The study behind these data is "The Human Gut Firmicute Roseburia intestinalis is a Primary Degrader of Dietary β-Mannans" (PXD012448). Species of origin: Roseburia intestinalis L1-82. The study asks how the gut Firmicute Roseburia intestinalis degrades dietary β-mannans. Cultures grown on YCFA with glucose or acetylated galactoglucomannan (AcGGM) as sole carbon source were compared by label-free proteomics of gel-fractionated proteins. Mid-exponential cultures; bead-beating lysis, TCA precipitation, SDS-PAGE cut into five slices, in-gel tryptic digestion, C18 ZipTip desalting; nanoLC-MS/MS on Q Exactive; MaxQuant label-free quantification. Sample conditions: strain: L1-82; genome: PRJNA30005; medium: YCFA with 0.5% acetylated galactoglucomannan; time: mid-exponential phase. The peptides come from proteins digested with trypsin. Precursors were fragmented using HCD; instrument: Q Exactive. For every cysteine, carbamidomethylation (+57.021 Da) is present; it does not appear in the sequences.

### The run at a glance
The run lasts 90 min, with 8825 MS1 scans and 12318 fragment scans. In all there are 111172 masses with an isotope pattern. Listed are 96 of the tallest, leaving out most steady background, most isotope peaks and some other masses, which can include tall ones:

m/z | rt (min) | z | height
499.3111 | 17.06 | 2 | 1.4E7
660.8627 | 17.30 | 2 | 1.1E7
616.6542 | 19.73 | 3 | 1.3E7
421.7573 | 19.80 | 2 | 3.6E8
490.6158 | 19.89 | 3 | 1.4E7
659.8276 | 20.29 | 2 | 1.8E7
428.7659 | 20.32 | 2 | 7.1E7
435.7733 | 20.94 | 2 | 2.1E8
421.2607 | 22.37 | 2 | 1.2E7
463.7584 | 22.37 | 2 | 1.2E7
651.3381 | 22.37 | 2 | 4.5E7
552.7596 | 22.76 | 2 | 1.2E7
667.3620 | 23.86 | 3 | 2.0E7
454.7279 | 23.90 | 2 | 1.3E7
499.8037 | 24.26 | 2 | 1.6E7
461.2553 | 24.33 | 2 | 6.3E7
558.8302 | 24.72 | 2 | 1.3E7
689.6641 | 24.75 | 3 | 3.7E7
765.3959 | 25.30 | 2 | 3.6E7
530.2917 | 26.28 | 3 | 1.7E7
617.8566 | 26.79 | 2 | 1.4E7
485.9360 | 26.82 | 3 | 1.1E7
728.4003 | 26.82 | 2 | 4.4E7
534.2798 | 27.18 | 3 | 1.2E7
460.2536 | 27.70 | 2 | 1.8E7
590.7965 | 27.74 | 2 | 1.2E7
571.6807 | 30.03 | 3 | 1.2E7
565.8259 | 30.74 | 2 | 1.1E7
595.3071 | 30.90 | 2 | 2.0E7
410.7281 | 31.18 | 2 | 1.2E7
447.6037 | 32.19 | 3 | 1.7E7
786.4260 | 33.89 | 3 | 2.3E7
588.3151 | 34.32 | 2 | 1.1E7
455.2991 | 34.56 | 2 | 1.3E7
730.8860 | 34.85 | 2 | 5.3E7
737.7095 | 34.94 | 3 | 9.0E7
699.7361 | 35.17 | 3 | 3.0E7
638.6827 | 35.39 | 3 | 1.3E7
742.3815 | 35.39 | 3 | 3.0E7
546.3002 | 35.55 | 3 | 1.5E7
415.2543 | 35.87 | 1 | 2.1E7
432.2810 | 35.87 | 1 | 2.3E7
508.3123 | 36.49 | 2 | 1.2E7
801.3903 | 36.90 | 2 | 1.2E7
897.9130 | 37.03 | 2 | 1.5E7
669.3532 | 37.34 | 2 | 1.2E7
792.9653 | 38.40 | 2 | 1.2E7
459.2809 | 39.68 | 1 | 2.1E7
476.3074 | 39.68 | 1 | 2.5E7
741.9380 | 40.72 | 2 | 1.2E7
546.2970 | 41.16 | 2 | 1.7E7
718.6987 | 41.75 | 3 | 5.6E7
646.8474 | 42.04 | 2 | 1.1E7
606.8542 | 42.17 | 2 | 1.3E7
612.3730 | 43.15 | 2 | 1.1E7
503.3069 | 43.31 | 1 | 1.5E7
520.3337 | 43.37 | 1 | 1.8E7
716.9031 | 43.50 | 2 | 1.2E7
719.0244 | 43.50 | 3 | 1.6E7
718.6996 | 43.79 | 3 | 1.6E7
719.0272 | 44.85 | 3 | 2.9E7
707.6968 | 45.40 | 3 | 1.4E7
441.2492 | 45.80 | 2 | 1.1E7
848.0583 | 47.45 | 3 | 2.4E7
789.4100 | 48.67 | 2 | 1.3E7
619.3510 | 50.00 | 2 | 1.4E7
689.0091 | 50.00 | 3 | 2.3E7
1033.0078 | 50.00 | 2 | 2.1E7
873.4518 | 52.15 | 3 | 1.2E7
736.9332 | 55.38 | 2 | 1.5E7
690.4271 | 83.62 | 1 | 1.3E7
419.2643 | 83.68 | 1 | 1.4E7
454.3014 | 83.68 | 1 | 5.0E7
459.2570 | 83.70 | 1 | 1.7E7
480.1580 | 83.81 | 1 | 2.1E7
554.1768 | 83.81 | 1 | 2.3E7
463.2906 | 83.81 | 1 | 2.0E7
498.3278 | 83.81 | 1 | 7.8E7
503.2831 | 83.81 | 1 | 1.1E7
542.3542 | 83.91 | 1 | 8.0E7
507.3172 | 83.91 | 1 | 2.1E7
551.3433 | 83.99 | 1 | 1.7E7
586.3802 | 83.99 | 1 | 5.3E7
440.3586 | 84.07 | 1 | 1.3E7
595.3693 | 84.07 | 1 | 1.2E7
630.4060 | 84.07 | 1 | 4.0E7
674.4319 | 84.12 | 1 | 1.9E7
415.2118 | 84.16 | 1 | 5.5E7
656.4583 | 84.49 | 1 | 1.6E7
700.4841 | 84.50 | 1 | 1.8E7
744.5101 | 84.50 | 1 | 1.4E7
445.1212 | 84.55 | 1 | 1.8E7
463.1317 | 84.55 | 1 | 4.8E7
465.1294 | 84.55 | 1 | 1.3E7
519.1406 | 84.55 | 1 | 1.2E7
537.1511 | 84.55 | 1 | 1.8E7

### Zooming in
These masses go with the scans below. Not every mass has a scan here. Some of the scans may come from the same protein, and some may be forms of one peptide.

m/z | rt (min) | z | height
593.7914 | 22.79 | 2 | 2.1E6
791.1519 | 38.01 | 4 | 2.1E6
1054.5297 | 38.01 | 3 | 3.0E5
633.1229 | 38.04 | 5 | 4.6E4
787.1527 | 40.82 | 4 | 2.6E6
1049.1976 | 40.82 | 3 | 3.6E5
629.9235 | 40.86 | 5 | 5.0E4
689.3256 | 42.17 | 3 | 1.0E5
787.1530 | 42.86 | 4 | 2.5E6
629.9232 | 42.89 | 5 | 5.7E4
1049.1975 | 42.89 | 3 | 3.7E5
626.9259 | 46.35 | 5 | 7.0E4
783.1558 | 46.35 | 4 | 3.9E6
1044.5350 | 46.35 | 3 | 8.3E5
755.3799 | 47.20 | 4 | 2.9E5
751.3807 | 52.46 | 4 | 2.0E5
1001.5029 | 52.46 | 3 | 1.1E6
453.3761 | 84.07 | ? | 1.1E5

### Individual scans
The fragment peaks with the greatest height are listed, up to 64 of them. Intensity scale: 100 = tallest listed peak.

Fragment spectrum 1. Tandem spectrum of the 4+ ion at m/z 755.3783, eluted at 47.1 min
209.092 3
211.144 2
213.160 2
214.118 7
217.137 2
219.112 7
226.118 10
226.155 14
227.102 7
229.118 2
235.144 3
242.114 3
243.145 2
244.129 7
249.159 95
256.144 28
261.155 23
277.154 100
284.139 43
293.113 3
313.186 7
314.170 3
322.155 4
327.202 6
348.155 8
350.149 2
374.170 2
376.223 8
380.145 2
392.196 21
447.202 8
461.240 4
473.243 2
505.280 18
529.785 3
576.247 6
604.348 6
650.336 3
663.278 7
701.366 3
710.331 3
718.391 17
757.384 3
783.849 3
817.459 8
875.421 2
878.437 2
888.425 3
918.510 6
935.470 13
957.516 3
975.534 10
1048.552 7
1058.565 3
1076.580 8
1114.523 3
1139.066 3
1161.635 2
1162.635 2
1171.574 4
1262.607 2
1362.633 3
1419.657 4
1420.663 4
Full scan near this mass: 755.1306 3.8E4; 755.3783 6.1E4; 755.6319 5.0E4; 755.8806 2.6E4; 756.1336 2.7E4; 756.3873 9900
Putative peptide: LYVPWYESPKPEFTGM[+15.9949]TGTVNVLMNK selected as M+1 85%; LYVPW[+15.9949]YESPKPEFTGMTGTVNVLMNK selected as M+1 5%
From: Uncharacterized protein (RIL182_01434, C7GGY8)
Fragment matches (first sequence):
209.092 3 int. PE-18
211.144 2 n/a
213.160 2 int. VL
214.118 7 int. VN
217.137 2 n/a
219.112 7 n/a
226.118 10 n/a
226.155 14 int. PK
227.102 7 int. PE
229.118 2 n/a
235.144 3 n/a
242.114 3 n/a
243.145 2 y2-18
244.129 7 y2-17
249.159 95 a2
256.144 28 int. PW-28
261.155 23 y2
277.154 100 b2
284.139 43 int. PW
293.113 3 int. YE
313.186 7 int. SPK
314.170 3 n/a
322.155 4 int. WY-28
327.202 6 int. NVL
348.155 8 n/a
350.149 2 int. WY
374.170 2 int. PEF
376.223 8 b3
380.145 2 int. YES
392.196 21 y3
447.202 8 int. PWY
461.240 4 n/a
473.243 2 n/a
505.280 18 y4
529.785 3 y10-18(2+)
576.247 6 int. PWYE
604.348 6 y5
650.336 3 n/a
663.278 7 int. PWYES
701.366 3 y6-17
710.331 3 n/a
718.391 17 y6
757.384 3 n/a
783.849 3 n/a
817.459 8 y7
875.421 2 n/a
878.437 2 n/a
888.425 3 n/a
918.510 6 y8
935.470 13 n/a
957.516 3 y9-18
975.534 10 y9
1048.552 7 n/a
1058.565 3 y10-18
1076.580 8 y10
1114.523 3 n/a
1139.066 3 n/a
1161.635 2 n/a
1162.635 2 n/a
1171.574 4 n/a
1262.607 2 n/a
1362.633 3 n/a
1419.657 4 n/a
1420.663 4 n/a

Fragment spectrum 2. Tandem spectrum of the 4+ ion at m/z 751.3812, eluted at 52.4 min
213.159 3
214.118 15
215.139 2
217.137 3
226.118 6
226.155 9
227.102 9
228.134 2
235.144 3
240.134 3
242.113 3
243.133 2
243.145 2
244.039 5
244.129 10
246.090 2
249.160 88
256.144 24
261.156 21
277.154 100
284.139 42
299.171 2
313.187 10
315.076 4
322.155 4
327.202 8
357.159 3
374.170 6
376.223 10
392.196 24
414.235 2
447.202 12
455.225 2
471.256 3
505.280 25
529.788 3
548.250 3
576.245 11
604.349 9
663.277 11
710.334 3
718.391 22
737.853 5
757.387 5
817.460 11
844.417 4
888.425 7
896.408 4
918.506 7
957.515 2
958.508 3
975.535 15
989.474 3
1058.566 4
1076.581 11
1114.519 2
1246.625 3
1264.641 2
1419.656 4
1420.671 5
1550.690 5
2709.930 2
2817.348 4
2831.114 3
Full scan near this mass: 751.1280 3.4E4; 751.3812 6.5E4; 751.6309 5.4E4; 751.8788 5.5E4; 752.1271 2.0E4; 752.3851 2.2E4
Putative peptide: LYVPWYESPKPEFTGMTGTVNVLMNK selected as M+1 90%
From: Uncharacterized protein (RIL182_01434, C7GGY8)
Fragment matches:
213.159 3 int. VL
214.118 15 int. VN
215.139 2 n/a
217.137 3 n/a
226.118 6 n/a
226.155 9 int. PK
227.102 9 int. PE
228.134 2 n/a
235.144 3 n/a
240.134 3 n/a
242.113 3 n/a
243.133 2 n/a
243.145 2 y2-18
244.039 5 n/a
244.129 10 y2-17
246.090 2 int. MN
249.160 88 a2
256.144 24 int. PW-28
261.156 21 y2
277.154 100 b2
284.139 42 int. PW
299.171 2 n/a
313.187 10 int. SPK
315.076 4 n/a
322.155 4 n/a
327.202 8 int. NVL
357.159 3 n/a
374.170 6 int. PEF
376.223 10 b3
392.196 24 y3
414.235 2 int. TVNV
447.202 12 int. PWY
455.225 2 n/a
471.256 3 n/a
505.280 25 y4
529.788 3 y10-18(2+)
548.250 3 n/a
576.245 11 int. PWYE
604.349 9 y5
663.277 11 int. PWYES
710.334 3 n/a
718.391 22 y6
737.853 5 n/a
757.387 5 n/a
817.460 11 y7
844.417 4 n/a
888.425 7 n/a
896.408 4 n/a
918.506 7 y8
957.515 2 y9-18
958.508 3 y9-17
975.535 15 y9
989.474 3 n/a
1058.566 4 y10-18
1076.581 11 y10
1114.519 2 n/a
1246.625 3 b10-17
1264.641 2 y12
1419.656 4 n/a
1420.671 5 n/a
1550.690 5 n/a
2709.930 2 n/a
2817.348 4 n/a
2831.114 3 n/a

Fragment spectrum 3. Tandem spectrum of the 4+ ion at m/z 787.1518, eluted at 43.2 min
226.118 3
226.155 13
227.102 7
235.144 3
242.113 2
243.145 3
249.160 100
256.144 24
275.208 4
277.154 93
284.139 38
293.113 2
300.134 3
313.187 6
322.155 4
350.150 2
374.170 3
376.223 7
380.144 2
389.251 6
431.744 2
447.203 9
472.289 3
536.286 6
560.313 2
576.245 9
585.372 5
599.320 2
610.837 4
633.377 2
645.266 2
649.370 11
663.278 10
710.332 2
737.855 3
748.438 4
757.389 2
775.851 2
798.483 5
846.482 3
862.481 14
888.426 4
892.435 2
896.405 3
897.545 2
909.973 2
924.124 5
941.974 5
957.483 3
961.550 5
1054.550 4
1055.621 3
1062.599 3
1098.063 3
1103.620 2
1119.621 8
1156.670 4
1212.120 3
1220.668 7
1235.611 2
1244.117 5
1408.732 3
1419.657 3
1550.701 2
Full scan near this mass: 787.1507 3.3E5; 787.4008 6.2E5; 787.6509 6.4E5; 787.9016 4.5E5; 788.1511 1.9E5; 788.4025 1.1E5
Putative peptide: LYVPWYESPKPEFTGMTGTVNVLM[+15.9949]NKK 99%
From: Uncharacterized protein (RIL182_01434, C7GGY8)
Fragment matches:
226.118 3 n/a
226.155 13 int. PK
227.102 7 int. PE
235.144 3 n/a
242.113 2 n/a
243.145 3 int. NK
249.160 100 a2
256.144 24 int. PW-28
275.208 4 y2
277.154 93 b2
284.139 38 int. PW
293.113 2 int. YE
300.134 3 n/a
313.187 6 int. SPK
322.155 4 int. WY-28
350.150 2 int. WY
374.170 3 int. PEF
376.223 7 b3
380.144 2 int. YES
389.251 6 y3
431.744 2 y7(2+)
447.203 9 int. PWY
472.289 3 y4-64
536.286 6 y4
560.313 2 y10(2+)
576.245 9 int. PWYE
585.372 5 y5-64
599.320 2 int. PKPEF
610.837 4 y11(2+)
633.377 2 n/a
645.266 2 n/a
649.370 11 y5
663.278 10 int. PWYES
710.332 2 n/a
737.855 3 n/a
748.438 4 y6
757.389 2 n/a
775.851 2 n/a
798.483 5 y7-64
846.482 3 n/a
862.481 14 y7
888.426 4 n/a
892.435 2 n/a
896.405 3 n/a
897.545 2 n/a
909.973 2 y17-64(2+)
924.124 5 y24(3+)
941.974 5 y17(2+)
957.483 3 n/a
961.550 5 y8
1054.550 4 y19(2+)
1055.621 3 y10-64
1062.599 3 y9
1098.063 3 y20(2+)
1103.620 2 n/a
1119.621 8 y10
1156.670 4 y11-64
1212.120 3 y22-64(2+)
1220.668 7 y11
1235.611 2 y22-17(2+)
1244.117 5 y22(2+)
1408.732 3 y13
1419.657 3 n/a
1550.701 2 n/a

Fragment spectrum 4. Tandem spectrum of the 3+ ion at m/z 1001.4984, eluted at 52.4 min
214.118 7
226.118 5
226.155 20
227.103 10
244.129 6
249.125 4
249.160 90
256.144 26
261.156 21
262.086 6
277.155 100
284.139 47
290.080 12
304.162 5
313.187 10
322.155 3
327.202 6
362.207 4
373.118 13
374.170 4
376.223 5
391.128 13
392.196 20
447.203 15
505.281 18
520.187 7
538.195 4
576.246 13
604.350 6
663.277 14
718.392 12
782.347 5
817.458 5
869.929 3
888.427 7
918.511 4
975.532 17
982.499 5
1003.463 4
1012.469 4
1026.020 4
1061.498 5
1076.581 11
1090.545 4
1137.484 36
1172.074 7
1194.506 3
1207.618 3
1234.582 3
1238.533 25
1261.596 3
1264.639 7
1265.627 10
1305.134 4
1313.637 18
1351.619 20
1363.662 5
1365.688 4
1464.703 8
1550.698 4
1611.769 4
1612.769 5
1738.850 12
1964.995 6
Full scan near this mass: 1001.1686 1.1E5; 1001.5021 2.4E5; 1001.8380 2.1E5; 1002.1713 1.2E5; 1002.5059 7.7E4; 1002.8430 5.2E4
Putative peptide: LYVPWYESPKPEFTGMTGTVNVLMNK selected as M+1 99%
From: Uncharacterized protein (RIL182_01434, C7GGY8)
Fragment matches:
214.118 7 int. VN
226.118 5 n/a
226.155 20 int. PK
227.103 10 int. PE
244.129 6 y2-17
249.125 4 int. FT
249.160 90 a2
256.144 26 int. PW-28
261.156 21 y2
262.086 6 n/a
277.155 100 b2
284.139 47 int. PW
290.080 12 n/a
304.162 5 n/a
313.187 10 int. SPK
322.155 3 n/a
327.202 6 int. NVL
362.207 4 n/a
373.118 13 n/a
374.170 4 int. PEF
376.223 5 b3
391.128 13 n/a
392.196 20 y3
447.203 15 int. PWY
505.281 18 y4
520.187 7 n/a
538.195 4 n/a
576.246 13 int. PWYE
604.350 6 y5
663.277 14 int. PWYES
718.392 12 y6
782.347 5 n/a
817.458 5 y7
869.929 3 y16(2+)
888.427 7 n/a
918.511 4 y8
975.532 17 y9
982.499 5 y18(2+)
1003.463 4 n/a
1012.469 4 n/a
1026.020 4 y19(2+)
1061.498 5 n/a
1076.581 11 y10
1090.545 4 y20(2+)
1137.484 36 n/a
1172.074 7 y21(2+)
1194.506 3 n/a
1207.618 3 y11
1234.582 3 n/a
1238.533 25 n/a
1261.596 3 n/a
1264.639 7 y12
1265.627 10 n/a
1305.134 4 y23-17(2+)
1313.637 18 y23(2+)
1351.619 20 n/a
1363.662 5 n/a
1365.688 4 y13
1464.703 8 n/a
1550.698 4 n/a
1611.769 4 n/a
1612.769 5 n/a
1738.850 12 y16
1964.995 6 n/a

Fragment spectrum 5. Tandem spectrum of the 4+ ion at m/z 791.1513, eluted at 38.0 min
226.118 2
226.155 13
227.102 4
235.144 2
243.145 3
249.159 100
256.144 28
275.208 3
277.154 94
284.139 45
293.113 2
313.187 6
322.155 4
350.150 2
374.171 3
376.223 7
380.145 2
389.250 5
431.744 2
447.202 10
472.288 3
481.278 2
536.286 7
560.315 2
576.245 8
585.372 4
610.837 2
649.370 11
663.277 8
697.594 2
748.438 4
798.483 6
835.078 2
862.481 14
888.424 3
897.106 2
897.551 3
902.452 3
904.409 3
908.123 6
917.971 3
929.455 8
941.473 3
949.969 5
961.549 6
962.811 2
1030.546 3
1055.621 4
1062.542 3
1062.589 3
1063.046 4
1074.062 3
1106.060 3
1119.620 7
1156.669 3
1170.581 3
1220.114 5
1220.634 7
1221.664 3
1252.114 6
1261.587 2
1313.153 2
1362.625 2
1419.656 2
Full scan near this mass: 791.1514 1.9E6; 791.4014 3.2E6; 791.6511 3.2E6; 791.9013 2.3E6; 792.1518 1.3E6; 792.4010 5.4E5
Compared with scan 3, the neutral mass is about 16.00 Da heavier. The peaks in common include that scan's y6, y7, y7(2+), y8, y9, y10, y10(2+) and y11(2+). Shifted by that mass, divided by the ion's charge: scan 3's y17(2+) to 949.969, y19(2+) to 1062.542, y20(2+) to 1106.060, y22(2+) to 1252.114, y24(3+) to 929.455.
Putative peptide: LYVPWYESPKPEFTGM[+15.9949]TGTVNVLM[+15.9949]NKK 99%
From: Uncharacterized protein (RIL182_01434, C7GGY8)
Fragment matches:
226.118 2 n/a
226.155 13 int. PK
227.102 4 int. PE
235.144 2 n/a
243.145 3 int. NK
249.159 100 a2
256.144 28 int. PW-28
275.208 3 y2
277.154 94 b2
284.139 45 int. PW
293.113 2 int. YE
313.187 6 int. SPK
322.155 4 int. WY-28
350.150 2 int. WY
374.171 3 int. PEF
376.223 7 b3
380.145 2 int. YES
389.250 5 y3
431.744 2 y7(2+)
447.202 10 int. PWY
472.288 3 y4-64
481.278 2 y8(2+)
536.286 7 y4
560.315 2 y10(2+)
576.245 8 int. PWYE
585.372 4 y5-64
610.837 2 y11(2+)
649.370 11 y5
663.277 8 int. PWYES
697.594 2 n/a
748.438 4 y6
798.483 6 y7-64
835.078 2 y22(3+)
862.481 14 y7
888.424 3 n/a
897.106 2 y23(3+)
897.551 3 y8-64
902.452 3 n/a
904.409 3 n/a
908.123 6 n/a
917.971 3 y17-64(2+)
929.455 8 y24(3+)
941.473 3 n/a
949.969 5 y17(2+)
961.549 6 y8
962.811 2 n/a
1030.546 3 y19-64(2+)
1055.621 4 y10-64
1062.542 3 y19(2+)
1062.589 3 y9
1063.046 4 y19(2+)+i
1074.062 3 y20-64(2+)
1106.060 3 y20(2+)
1119.620 7 y10
1156.669 3 y11-64
1170.581 3 y21(2+)
1220.114 5 y22-64(2+)
1220.634 7 n/a
1221.664 3 n/a
1252.114 6 y22(2+)
1261.587 2 n/a
1313.153 2 n/a
1362.625 2 n/a
1419.656 2 n/a

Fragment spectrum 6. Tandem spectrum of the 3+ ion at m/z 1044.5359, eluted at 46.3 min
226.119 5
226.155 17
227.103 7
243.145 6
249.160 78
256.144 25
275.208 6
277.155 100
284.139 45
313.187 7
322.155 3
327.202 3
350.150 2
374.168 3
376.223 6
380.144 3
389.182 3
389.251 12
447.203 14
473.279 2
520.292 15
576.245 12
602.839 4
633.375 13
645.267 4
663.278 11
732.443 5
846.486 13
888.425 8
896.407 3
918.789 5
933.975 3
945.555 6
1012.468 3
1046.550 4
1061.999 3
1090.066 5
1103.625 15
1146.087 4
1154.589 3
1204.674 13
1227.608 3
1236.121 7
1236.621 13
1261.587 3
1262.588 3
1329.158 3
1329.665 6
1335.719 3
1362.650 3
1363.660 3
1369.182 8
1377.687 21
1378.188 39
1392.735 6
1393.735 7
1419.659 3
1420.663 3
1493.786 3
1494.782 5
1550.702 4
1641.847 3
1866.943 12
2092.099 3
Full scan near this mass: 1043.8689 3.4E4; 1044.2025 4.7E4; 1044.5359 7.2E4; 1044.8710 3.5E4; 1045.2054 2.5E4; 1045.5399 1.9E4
Putative peptide: LYVPWYESPKPEFTGMTGTVNVLMNKK selected as M+2 99%
From: Uncharacterized protein (RIL182_01434, C7GGY8)
Fragment matches:
226.119 5 n/a
226.155 17 int. PK
227.103 7 int. PE
243.145 6 int. NK
249.160 78 a2
256.144 25 int. PW-28
275.208 6 y2
277.155 100 b2
284.139 45 int. PW
313.187 7 int. SPK
322.155 3 int. WY-28
327.202 3 int. NVL
350.150 2 int. WY
374.168 3 n/a
376.223 6 b3
380.144 3 int. YES
389.182 3 n/a
389.251 12 y3
447.203 14 int. PWY
473.279 2 b4
520.292 15 y4
576.245 12 int. PWYE
602.839 4 y11(2+)
633.375 13 y5
645.267 4 n/a
663.278 11 int. PWYES
732.443 5 y6
846.486 13 y7
888.425 8 n/a
896.407 3 n/a
918.789 5 y24(3+)
933.975 3 y17(2+)
945.555 6 y8
1012.468 3 n/a
1046.550 4 y19(2+)
1061.999 3 n/a
1090.066 5 y20(2+)
1103.625 15 y10
1146.087 4 n/a
1154.589 3 y21(2+)
1204.674 13 y11
1227.608 3 y22-17(2+)
1236.121 7 y22(2+)
1236.621 13 y22(2+)+i
1261.587 3 n/a
1262.588 3 n/a
1329.158 3 y23(2+)
1329.665 6 y23(2+)+i
1335.719 3 y12
1362.650 3 b24-17(2+)
1363.660 3 n/a
1369.182 8 y24-17(2+)
1377.687 21 y24(2+)
1378.188 39 y24(2+)+i
1392.735 6 y13
1393.735 7 y13+i
1419.659 3 n/a
1420.663 3 n/a
1493.786 3 y14
1494.782 5 y14+i
1550.702 4 n/a
1641.847 3 n/a
1866.943 12 y17
2092.099 3 y19

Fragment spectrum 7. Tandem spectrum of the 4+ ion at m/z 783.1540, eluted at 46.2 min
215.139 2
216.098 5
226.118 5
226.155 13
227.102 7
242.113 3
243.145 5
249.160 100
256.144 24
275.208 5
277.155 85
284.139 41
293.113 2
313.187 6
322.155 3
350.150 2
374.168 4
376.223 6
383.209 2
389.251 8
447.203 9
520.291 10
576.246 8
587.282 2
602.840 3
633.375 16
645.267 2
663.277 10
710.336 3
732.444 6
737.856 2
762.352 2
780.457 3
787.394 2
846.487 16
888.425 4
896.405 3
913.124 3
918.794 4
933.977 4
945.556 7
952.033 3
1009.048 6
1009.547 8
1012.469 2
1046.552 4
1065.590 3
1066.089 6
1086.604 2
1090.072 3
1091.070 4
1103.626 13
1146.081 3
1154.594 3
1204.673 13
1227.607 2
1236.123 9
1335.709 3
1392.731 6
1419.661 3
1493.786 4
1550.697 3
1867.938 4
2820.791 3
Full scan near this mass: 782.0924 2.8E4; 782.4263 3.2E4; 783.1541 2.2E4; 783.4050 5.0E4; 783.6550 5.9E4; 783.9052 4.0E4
Relative to scan 3, this peptide measures about 15.99 Da lighter. The peaks in common include scan 3's b2, b3, y2 and y3. Shifted by that mass: that scan's y4 to 520.291, y5 to 633.375, y6 to 732.444, y7 to 846.487, y8 to 945.556.
Putative peptide: LYVPWYESPKPEFTGMTGTVNVLMNKK 99%
From: Uncharacterized protein (RIL182_01434, C7GGY8)
Fragment matches:
215.139 2 n/a
216.098 5 n/a
226.118 5 n/a
226.155 13 int. PK
227.102 7 int. PE
242.113 3 n/a
243.145 5 int. NK
249.160 100 a2
256.144 24 int. PW-28
275.208 5 y2
277.155 85 b2
284.139 41 int. PW
293.113 2 int. YE
313.187 6 int. SPK
322.155 3 int. WY-28
350.150 2 int. WY
374.168 4 int. PEF
376.223 6 b3
383.209 2 int. VPW
389.251 8 y3
447.203 9 int. PWY
520.291 10 y4
576.246 8 int. PWYE
587.282 2 n/a
602.840 3 y11(2+)
633.375 16 y5
645.267 2 n/a
663.277 10 int. PWYES
710.336 3 n/a
732.444 6 y6
737.856 2 n/a
762.352 2 n/a
780.457 3 n/a
787.394 2 n/a
846.487 16 y7
888.425 4 n/a
896.405 3 n/a
913.124 3 n/a
918.794 4 y24(3+)
933.977 4 y17(2+)
945.556 7 y8
952.033 3 n/a
1009.048 6 n/a
1009.547 8 n/a
1012.469 2 n/a
1046.552 4 y19(2+)
1065.590 3 n/a
1066.089 6 n/a
1086.604 2 y10-17
1090.072 3 y20(2+)
1091.070 4 n/a
1103.626 13 y10
1146.081 3 y21-17(2+)
1154.594 3 y21(2+)
1204.673 13 y11
1227.607 2 y22-17(2+)
1236.123 9 y22(2+)
1335.709 3 y12
1392.731 6 y13
1419.661 3 n/a
1493.786 4 y14
1550.697 3 n/a
1867.938 4 n/a
2820.791 3 n/a

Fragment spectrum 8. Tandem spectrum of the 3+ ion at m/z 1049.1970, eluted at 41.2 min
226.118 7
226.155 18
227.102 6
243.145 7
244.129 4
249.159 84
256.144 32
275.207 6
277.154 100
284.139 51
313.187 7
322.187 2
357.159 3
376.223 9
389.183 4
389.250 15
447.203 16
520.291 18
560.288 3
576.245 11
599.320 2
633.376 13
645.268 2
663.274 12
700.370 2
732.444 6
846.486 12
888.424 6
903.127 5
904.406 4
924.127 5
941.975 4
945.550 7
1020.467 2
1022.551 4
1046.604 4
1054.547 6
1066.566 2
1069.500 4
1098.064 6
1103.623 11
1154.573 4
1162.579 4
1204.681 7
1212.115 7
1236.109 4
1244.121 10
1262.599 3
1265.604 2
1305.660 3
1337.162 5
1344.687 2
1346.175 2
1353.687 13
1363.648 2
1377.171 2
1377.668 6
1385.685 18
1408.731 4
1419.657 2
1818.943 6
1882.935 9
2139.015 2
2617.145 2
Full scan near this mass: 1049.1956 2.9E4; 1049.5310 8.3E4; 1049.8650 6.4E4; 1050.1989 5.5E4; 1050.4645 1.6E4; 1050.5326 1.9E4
The same neutral mass as scan 3, at another charge, but 2 min earlier. A modification may sit on another residue here, which would move the fragments between the two sites. The peaks in common include that scan's y2, y3, y13, y17(2+), y19(2+), y20(2+), y22(2+) and y24(3+).
Putative peptide: LYVPWYESPKPEFTGM[+15.9949]TGTVNVLMNKK 99%
From: Uncharacterized protein (RIL182_01434, C7GGY8)
Fragment matches:
226.118 7 n/a
226.155 18 int. PK
227.102 6 int. PE
243.145 7 int. NK
244.129 4 n/a
249.159 84 a2
256.144 32 int. PW-28
275.207 6 y2
277.154 100 b2
284.139 51 int. PW
313.187 7 int. SPK
322.187 2 n/a
357.159 3 n/a
376.223 9 b3
389.183 4 n/a
389.250 15 y3
447.203 16 int. PWY
520.291 18 y4
560.288 3 n/a
576.245 11 int. PWYE
599.320 2 int. PKPEF
633.376 13 y5
645.268 2 n/a
663.274 12 int. PWYES
700.370 2 int. PKPEFT
732.444 6 y6
846.486 12 y7
888.424 6 n/a
903.127 5 n/a
904.406 4 n/a
924.127 5 y24(3+)
941.975 4 y17(2+)
945.550 7 y8
1020.467 2 n/a
1022.551 4 y19-64(2+)
1046.604 4 y9
1054.547 6 y19(2+)
1066.566 2 n/a
1069.500 4 n/a
1098.064 6 y20(2+)
1103.623 11 y10
1154.573 4 n/a
1162.579 4 y21(2+)
1204.681 7 y11
1212.115 7 y22-64(2+)
1236.109 4 n/a
1244.121 10 y22(2+)
1262.599 3 n/a
1265.604 2 n/a
1305.660 3 n/a
1337.162 5 y23(2+)
1344.687 2 n/a
1346.175 2 n/a
1353.687 13 y24-64(2+)
1363.648 2 n/a
1377.171 2 y24-17(2+)
1377.668 6 n/a
1385.685 18 y24(2+)
1408.731 4 y13
1419.657 2 n/a
1818.943 6 y17-64
1882.935 9 y17
2139.015 2 n/a
2617.145 2 n/a

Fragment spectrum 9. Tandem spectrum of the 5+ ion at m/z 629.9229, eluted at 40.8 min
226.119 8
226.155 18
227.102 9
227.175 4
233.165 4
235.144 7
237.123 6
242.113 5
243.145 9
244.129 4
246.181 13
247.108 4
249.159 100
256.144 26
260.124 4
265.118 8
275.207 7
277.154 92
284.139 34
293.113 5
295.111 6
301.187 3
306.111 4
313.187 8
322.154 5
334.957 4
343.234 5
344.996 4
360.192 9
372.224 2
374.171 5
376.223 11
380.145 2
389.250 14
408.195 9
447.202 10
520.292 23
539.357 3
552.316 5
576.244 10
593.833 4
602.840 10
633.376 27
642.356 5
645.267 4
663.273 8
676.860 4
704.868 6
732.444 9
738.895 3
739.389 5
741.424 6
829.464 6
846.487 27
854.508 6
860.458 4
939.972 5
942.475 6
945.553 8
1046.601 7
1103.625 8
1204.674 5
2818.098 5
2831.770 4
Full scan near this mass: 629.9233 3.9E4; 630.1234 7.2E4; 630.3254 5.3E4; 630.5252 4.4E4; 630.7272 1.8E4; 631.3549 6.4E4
The same neutral mass as scan 3, in a different charge state, but 2 min earlier. A modification may sit on another residue here, which would move the fragments between the two sites. The peaks in common include that scan's b2, b3, y2 and y3.
Putative peptide: LYVPWYESPKPEFTGM[+15.9949]TGTVNVLMNKK 99%
From: Uncharacterized protein (RIL182_01434, C7GGY8)
Fragment matches:
226.119 8 n/a
226.155 18 int. PK
227.102 9 int. PE
227.175 4 n/a
233.165 4 n/a
235.144 7 n/a
237.123 6 n/a
242.113 5 int. TGT-18
243.145 9 int. NK
244.129 4 n/a
246.181 13 n/a
247.108 4 n/a
249.159 100 a2
256.144 26 int. PW-28
260.124 4 int. TGT
265.118 8 int. YE-28
275.207 7 y2
277.154 92 b2
284.139 34 int. PW
293.113 5 int. YE
295.111 6 n/a
301.187 3 n/a
306.111 4 int. TGM[+15.9949]
313.187 8 int. SPK
322.154 5 n/a
334.957 4 n/a
343.234 5 n/a
344.996 4 n/a
360.192 9 int. YVP
372.224 2 y3-17
374.171 5 int. PEF
376.223 11 b3
380.145 2 int. YES
389.250 14 y3
408.195 9 n/a
447.202 10 int. PWY
520.292 23 y4
539.357 3 n/a
552.316 5 y10(2+)
576.244 10 int. PWYE
593.833 4 y11-18(2+)
602.840 10 y11(2+)
633.376 27 y5
642.356 5 n/a
645.267 4 n/a
663.273 8 int. PWYES
676.860 4 n/a
704.868 6 y13(2+)
732.444 9 y6
738.895 3 n/a
739.389 5 n/a
741.424 6 n/a
829.464 6 y7-17
846.487 27 y7
854.508 6 n/a
860.458 4 n/a
939.972 5 n/a
942.475 6 n/a
945.553 8 y8
1046.601 7 y9
1103.625 8 y10
1204.674 5 y11
2818.098 5 n/a
2831.770 4 n/a

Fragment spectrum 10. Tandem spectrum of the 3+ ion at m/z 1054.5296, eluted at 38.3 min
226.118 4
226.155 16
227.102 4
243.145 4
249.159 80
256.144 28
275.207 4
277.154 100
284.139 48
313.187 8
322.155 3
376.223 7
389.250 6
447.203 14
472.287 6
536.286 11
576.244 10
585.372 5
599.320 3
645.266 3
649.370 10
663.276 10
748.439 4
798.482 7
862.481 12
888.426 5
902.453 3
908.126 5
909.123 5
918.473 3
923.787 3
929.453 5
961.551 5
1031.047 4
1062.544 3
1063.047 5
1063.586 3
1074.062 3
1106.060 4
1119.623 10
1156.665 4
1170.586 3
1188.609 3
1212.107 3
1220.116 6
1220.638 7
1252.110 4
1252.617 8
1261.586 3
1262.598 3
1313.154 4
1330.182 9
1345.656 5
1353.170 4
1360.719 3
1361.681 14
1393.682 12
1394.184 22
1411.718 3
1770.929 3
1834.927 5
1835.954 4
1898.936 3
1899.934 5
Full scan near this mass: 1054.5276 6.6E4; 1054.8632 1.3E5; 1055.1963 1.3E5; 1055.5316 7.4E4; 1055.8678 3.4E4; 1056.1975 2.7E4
The same neutral mass as scan 5, at another charge and at about the same time. The peaks in common include scan 5's y7, y8, y10, y19(2+), y20(2+), y21(2+), y22(2+) and y24(3+).
Putative peptide: LYVPWYESPKPEFTGM[+15.9949]TGTVNVLM[+15.9949]NKK 99%
From: Uncharacterized protein (RIL182_01434, C7GGY8)
Fragment matches:
226.118 4 n/a
226.155 16 int. PK
227.102 4 int. PE
243.145 4 int. NK
249.159 80 a2
256.144 28 int. PW-28
275.207 4 y2
277.154 100 b2
284.139 48 int. PW
313.187 8 int. SPK
322.155 3 n/a
376.223 7 b3
389.250 6 y3
447.203 14 int. PWY
472.287 6 y4-64
536.286 11 y4
576.244 10 int. PWYE
585.372 5 y5-64
599.320 3 int. PKPEF
645.266 3 n/a
649.370 10 y5
663.276 10 int. PWYES
748.439 4 y6
798.482 7 y7-64
862.481 12 y7
888.426 5 n/a
902.453 3 n/a
908.126 5 n/a
909.123 5 n/a
918.473 3 n/a
923.787 3 n/a
929.453 5 y24(3+)
961.551 5 y8
1031.047 4 n/a
1062.544 3 y19(2+)
1063.047 5 y19(2+)+i
1063.586 3 n/a
1074.062 3 y20-64(2+)
1106.060 4 y20(2+)
1119.623 10 y10
1156.665 4 y11-64
1170.586 3 y21(2+)
1188.609 3 n/a
1212.107 3 n/a
1220.116 6 y22-64(2+)
1220.638 7 n/a
1252.110 4 y22(2+)
1252.617 8 y22(2+)+i
1261.586 3 n/a
1262.598 3 n/a
1313.154 4 n/a
1330.182 9 n/a
1345.656 5 n/a
1353.170 4 n/a
1360.719 3 y13-64
1361.681 14 y24-64(2+)
1393.682 12 y24(2+)
1394.184 22 y24(2+)+i
1411.718 3 n/a
1770.929 3 n/a
1834.927 5 y17-64
1835.954 4 n/a
1898.936 3 y17
1899.934 5 y17+i

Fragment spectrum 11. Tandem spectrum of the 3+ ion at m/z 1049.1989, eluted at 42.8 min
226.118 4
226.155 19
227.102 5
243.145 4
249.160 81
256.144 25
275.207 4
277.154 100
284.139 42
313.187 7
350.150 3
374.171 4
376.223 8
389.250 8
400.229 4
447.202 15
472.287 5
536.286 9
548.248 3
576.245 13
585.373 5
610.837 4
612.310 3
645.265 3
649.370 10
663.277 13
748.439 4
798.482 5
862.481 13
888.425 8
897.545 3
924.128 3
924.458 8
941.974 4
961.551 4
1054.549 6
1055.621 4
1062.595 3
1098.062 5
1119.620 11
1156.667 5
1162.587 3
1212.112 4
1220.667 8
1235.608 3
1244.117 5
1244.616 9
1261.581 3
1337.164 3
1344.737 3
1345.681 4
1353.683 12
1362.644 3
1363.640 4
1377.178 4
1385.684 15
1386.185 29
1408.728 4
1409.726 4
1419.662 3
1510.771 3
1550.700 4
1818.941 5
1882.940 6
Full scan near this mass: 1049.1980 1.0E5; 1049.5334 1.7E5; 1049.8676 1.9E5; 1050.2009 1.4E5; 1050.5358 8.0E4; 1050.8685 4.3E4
The same neutral mass as scan 3, at another charge and at about the same time. Recurring here: that scan's y11, y11(2+), y13, y17(2+), y19(2+), y20(2+), y22(2+) and y24(3+).
Putative peptide: LYVPWYESPKPEFTGMTGTVNVLM[+15.9949]NKK 99%
From: Uncharacterized protein (RIL182_01434, C7GGY8)
Fragment matches:
226.118 4 n/a
226.155 19 int. PK
227.102 5 int. PE
243.145 4 int. NK
249.160 81 a2
256.144 25 int. PW-28
275.207 4 y2
277.154 100 b2
284.139 42 int. PW
313.187 7 int. SPK
350.150 3 int. WY
374.171 4 int. PEF
376.223 8 b3
389.250 8 y3
400.229 4 n/a
447.202 15 int. PWY
472.287 5 y4-64
536.286 9 y4
548.248 3 n/a
576.245 13 int. PWYE
585.373 5 y5-64
610.837 4 y11(2+)
612.310 3 n/a
645.265 3 n/a
649.370 10 y5
663.277 13 int. PWYES
748.439 4 y6
798.482 5 y7-64
862.481 13 y7
888.425 8 n/a
897.545 3 y8-64
924.128 3 y24(3+)
924.458 8 y24(3+)+i
941.974 4 y17(2+)
961.551 4 y8
1054.549 6 y19(2+)
1055.621 4 y10-64
1062.595 3 y9
1098.062 5 y20(2+)
1119.620 11 y10
1156.667 5 y11-64
1162.587 3 y21(2+)
1212.112 4 y22-64(2+)
1220.667 8 y11
1235.608 3 y22-17(2+)
1244.117 5 y22(2+)
1244.616 9 y22(2+)+i
1261.581 3 n/a
1337.164 3 y23(2+)
1344.737 3 y13-64
1345.681 4 n/a
1353.683 12 y24-64(2+)
1362.644 3 n/a
1363.640 4 n/a
1377.178 4 y24-17(2+)
1385.684 15 y24(2+)
1386.185 29 y24(2+)+i
1408.728 4 y13
1409.726 4 y13+i
1419.662 3 n/a
1510.771 3 n/a
1550.700 4 n/a
1818.941 5 y17-64
1882.940 6 y17

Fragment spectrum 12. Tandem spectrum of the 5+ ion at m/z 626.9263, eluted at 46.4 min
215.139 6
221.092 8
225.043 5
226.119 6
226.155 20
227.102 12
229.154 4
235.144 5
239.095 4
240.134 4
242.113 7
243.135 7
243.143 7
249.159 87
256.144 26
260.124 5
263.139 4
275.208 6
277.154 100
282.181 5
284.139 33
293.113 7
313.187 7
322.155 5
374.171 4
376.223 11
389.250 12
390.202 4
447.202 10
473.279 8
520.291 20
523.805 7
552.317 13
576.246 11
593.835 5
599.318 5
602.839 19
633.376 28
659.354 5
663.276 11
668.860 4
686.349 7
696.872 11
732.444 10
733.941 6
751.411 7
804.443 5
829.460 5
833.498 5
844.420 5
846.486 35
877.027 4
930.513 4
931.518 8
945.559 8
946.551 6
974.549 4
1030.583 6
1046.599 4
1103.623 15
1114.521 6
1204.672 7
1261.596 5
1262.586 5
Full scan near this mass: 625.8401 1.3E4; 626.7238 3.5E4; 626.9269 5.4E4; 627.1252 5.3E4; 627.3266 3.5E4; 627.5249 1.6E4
Putative peptide: LYVPWYESPKPEFTGMTGTVNVLMNKK selected as M+1 99%
From: Uncharacterized protein (RIL182_01434, C7GGY8)
Fragment matches:
215.139 6 n/a
221.092 8 n/a
225.043 5 n/a
226.119 6 n/a
226.155 20 int. PK
227.102 12 int. PE
229.154 4 n/a
235.144 5 int. YV-28
239.095 4 n/a
240.134 4 n/a
242.113 7 int. TGT-18
243.135 7 n/a
243.143 7 int. NK
249.159 87 a2
256.144 26 int. PW-28
260.124 5 int. TGT
263.139 4 int. YV
275.208 6 y2
277.154 100 b2
282.181 5 n/a
284.139 33 int. PW
293.113 7 int. YE
313.187 7 int. SPK
322.155 5 n/a
374.171 4 int. PEF
376.223 11 b3
389.250 12 y3
390.202 4 n/a
447.202 10 int. PWY
473.279 8 b4
520.291 20 y4
523.805 7 y9(2+)
552.317 13 y10(2+)
576.246 11 int. PWYE
593.835 5 y11-18(2+)
599.318 5 int. PKPEF
602.839 19 y11(2+)
633.376 28 y5
659.354 5 b5
663.276 11 int. PWYES
668.860 4 n/a
686.349 7 n/a
696.872 11 y13(2+)
732.444 10 y6
733.941 6 n/a
751.411 7 n/a
804.443 5 n/a
829.460 5 y7-17
833.498 5 n/a
844.420 5 n/a
846.486 35 y7
877.027 4 n/a
930.513 4 n/a
931.518 8 n/a
945.559 8 y8
946.551 6 n/a
974.549 4 n/a
1030.583 6 n/a
1046.599 4 y9
1103.623 15 y10
1114.521 6 n/a
1204.672 7 y11
1261.596 5 n/a
1262.586 5 n/a

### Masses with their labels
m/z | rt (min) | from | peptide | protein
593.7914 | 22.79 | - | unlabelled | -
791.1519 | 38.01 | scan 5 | LYVPWYESPKPEFTGM[+15.9949]TGTVNVLM[+15.9949]NKK | Uncharacterized protein (C7GGY8)
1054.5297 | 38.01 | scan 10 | LYVPWYESPKPEFTGM[+15.9949]TGTVNVLM[+15.9949]NKK | Uncharacterized protein (C7GGY8)
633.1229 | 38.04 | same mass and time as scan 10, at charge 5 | LYVPWYESPKPEFTGM[+15.9949]TGTVNVLM[+15.9949]NKK | Uncharacterized protein (C7GGY8)
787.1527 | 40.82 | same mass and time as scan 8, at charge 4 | LYVPWYESPKPEFTGM[+15.9949]TGTVNVLMNKK | Uncharacterized protein (C7GGY8)
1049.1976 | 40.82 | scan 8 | LYVPWYESPKPEFTGM[+15.9949]TGTVNVLMNKK | Uncharacterized protein (C7GGY8)
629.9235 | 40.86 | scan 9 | LYVPWYESPKPEFTGM[+15.9949]TGTVNVLMNKK | Uncharacterized protein (C7GGY8)
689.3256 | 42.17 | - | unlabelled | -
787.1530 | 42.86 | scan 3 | LYVPWYESPKPEFTGMTGTVNVLM[+15.9949]NKK | Uncharacterized protein (C7GGY8)
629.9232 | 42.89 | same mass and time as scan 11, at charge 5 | LYVPWYESPKPEFTGMTGTVNVLM[+15.9949]NKK | Uncharacterized protein (C7GGY8)
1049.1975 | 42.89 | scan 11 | LYVPWYESPKPEFTGMTGTVNVLM[+15.9949]NKK | Uncharacterized protein (C7GGY8)
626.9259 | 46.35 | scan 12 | LYVPWYESPKPEFTGMTGTVNVLMNKK selected as M+1 | Uncharacterized protein (C7GGY8)
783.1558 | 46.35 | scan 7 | LYVPWYESPKPEFTGMTGTVNVLMNKK | Uncharacterized protein (C7GGY8)
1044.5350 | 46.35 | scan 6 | LYVPWYESPKPEFTGMTGTVNVLMNKK selected as M+2 | Uncharacterized protein (C7GGY8)
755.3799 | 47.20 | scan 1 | LYVPWYESPKPEFTGM[+15.9949]TGTVNVLMNK selected as M+1 (site uncertain) | Uncharacterized protein (C7GGY8)
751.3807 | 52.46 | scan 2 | LYVPWYESPKPEFTGMTGTVNVLMNK selected as M+1 | Uncharacterized protein (C7GGY8)
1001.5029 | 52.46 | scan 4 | LYVPWYESPKPEFTGMTGTVNVLMNK selected as M+1 | Uncharacterized protein (C7GGY8)
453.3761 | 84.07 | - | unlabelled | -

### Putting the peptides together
- Scans 1, 2, 3, 4, 5, 6, 7, 8, 9, 10, 11 and 12: 2 peptides of Uncharacterized protein (RIL182_01434, C7GGY8). These scans cover residues 88-114 of its 175 residues.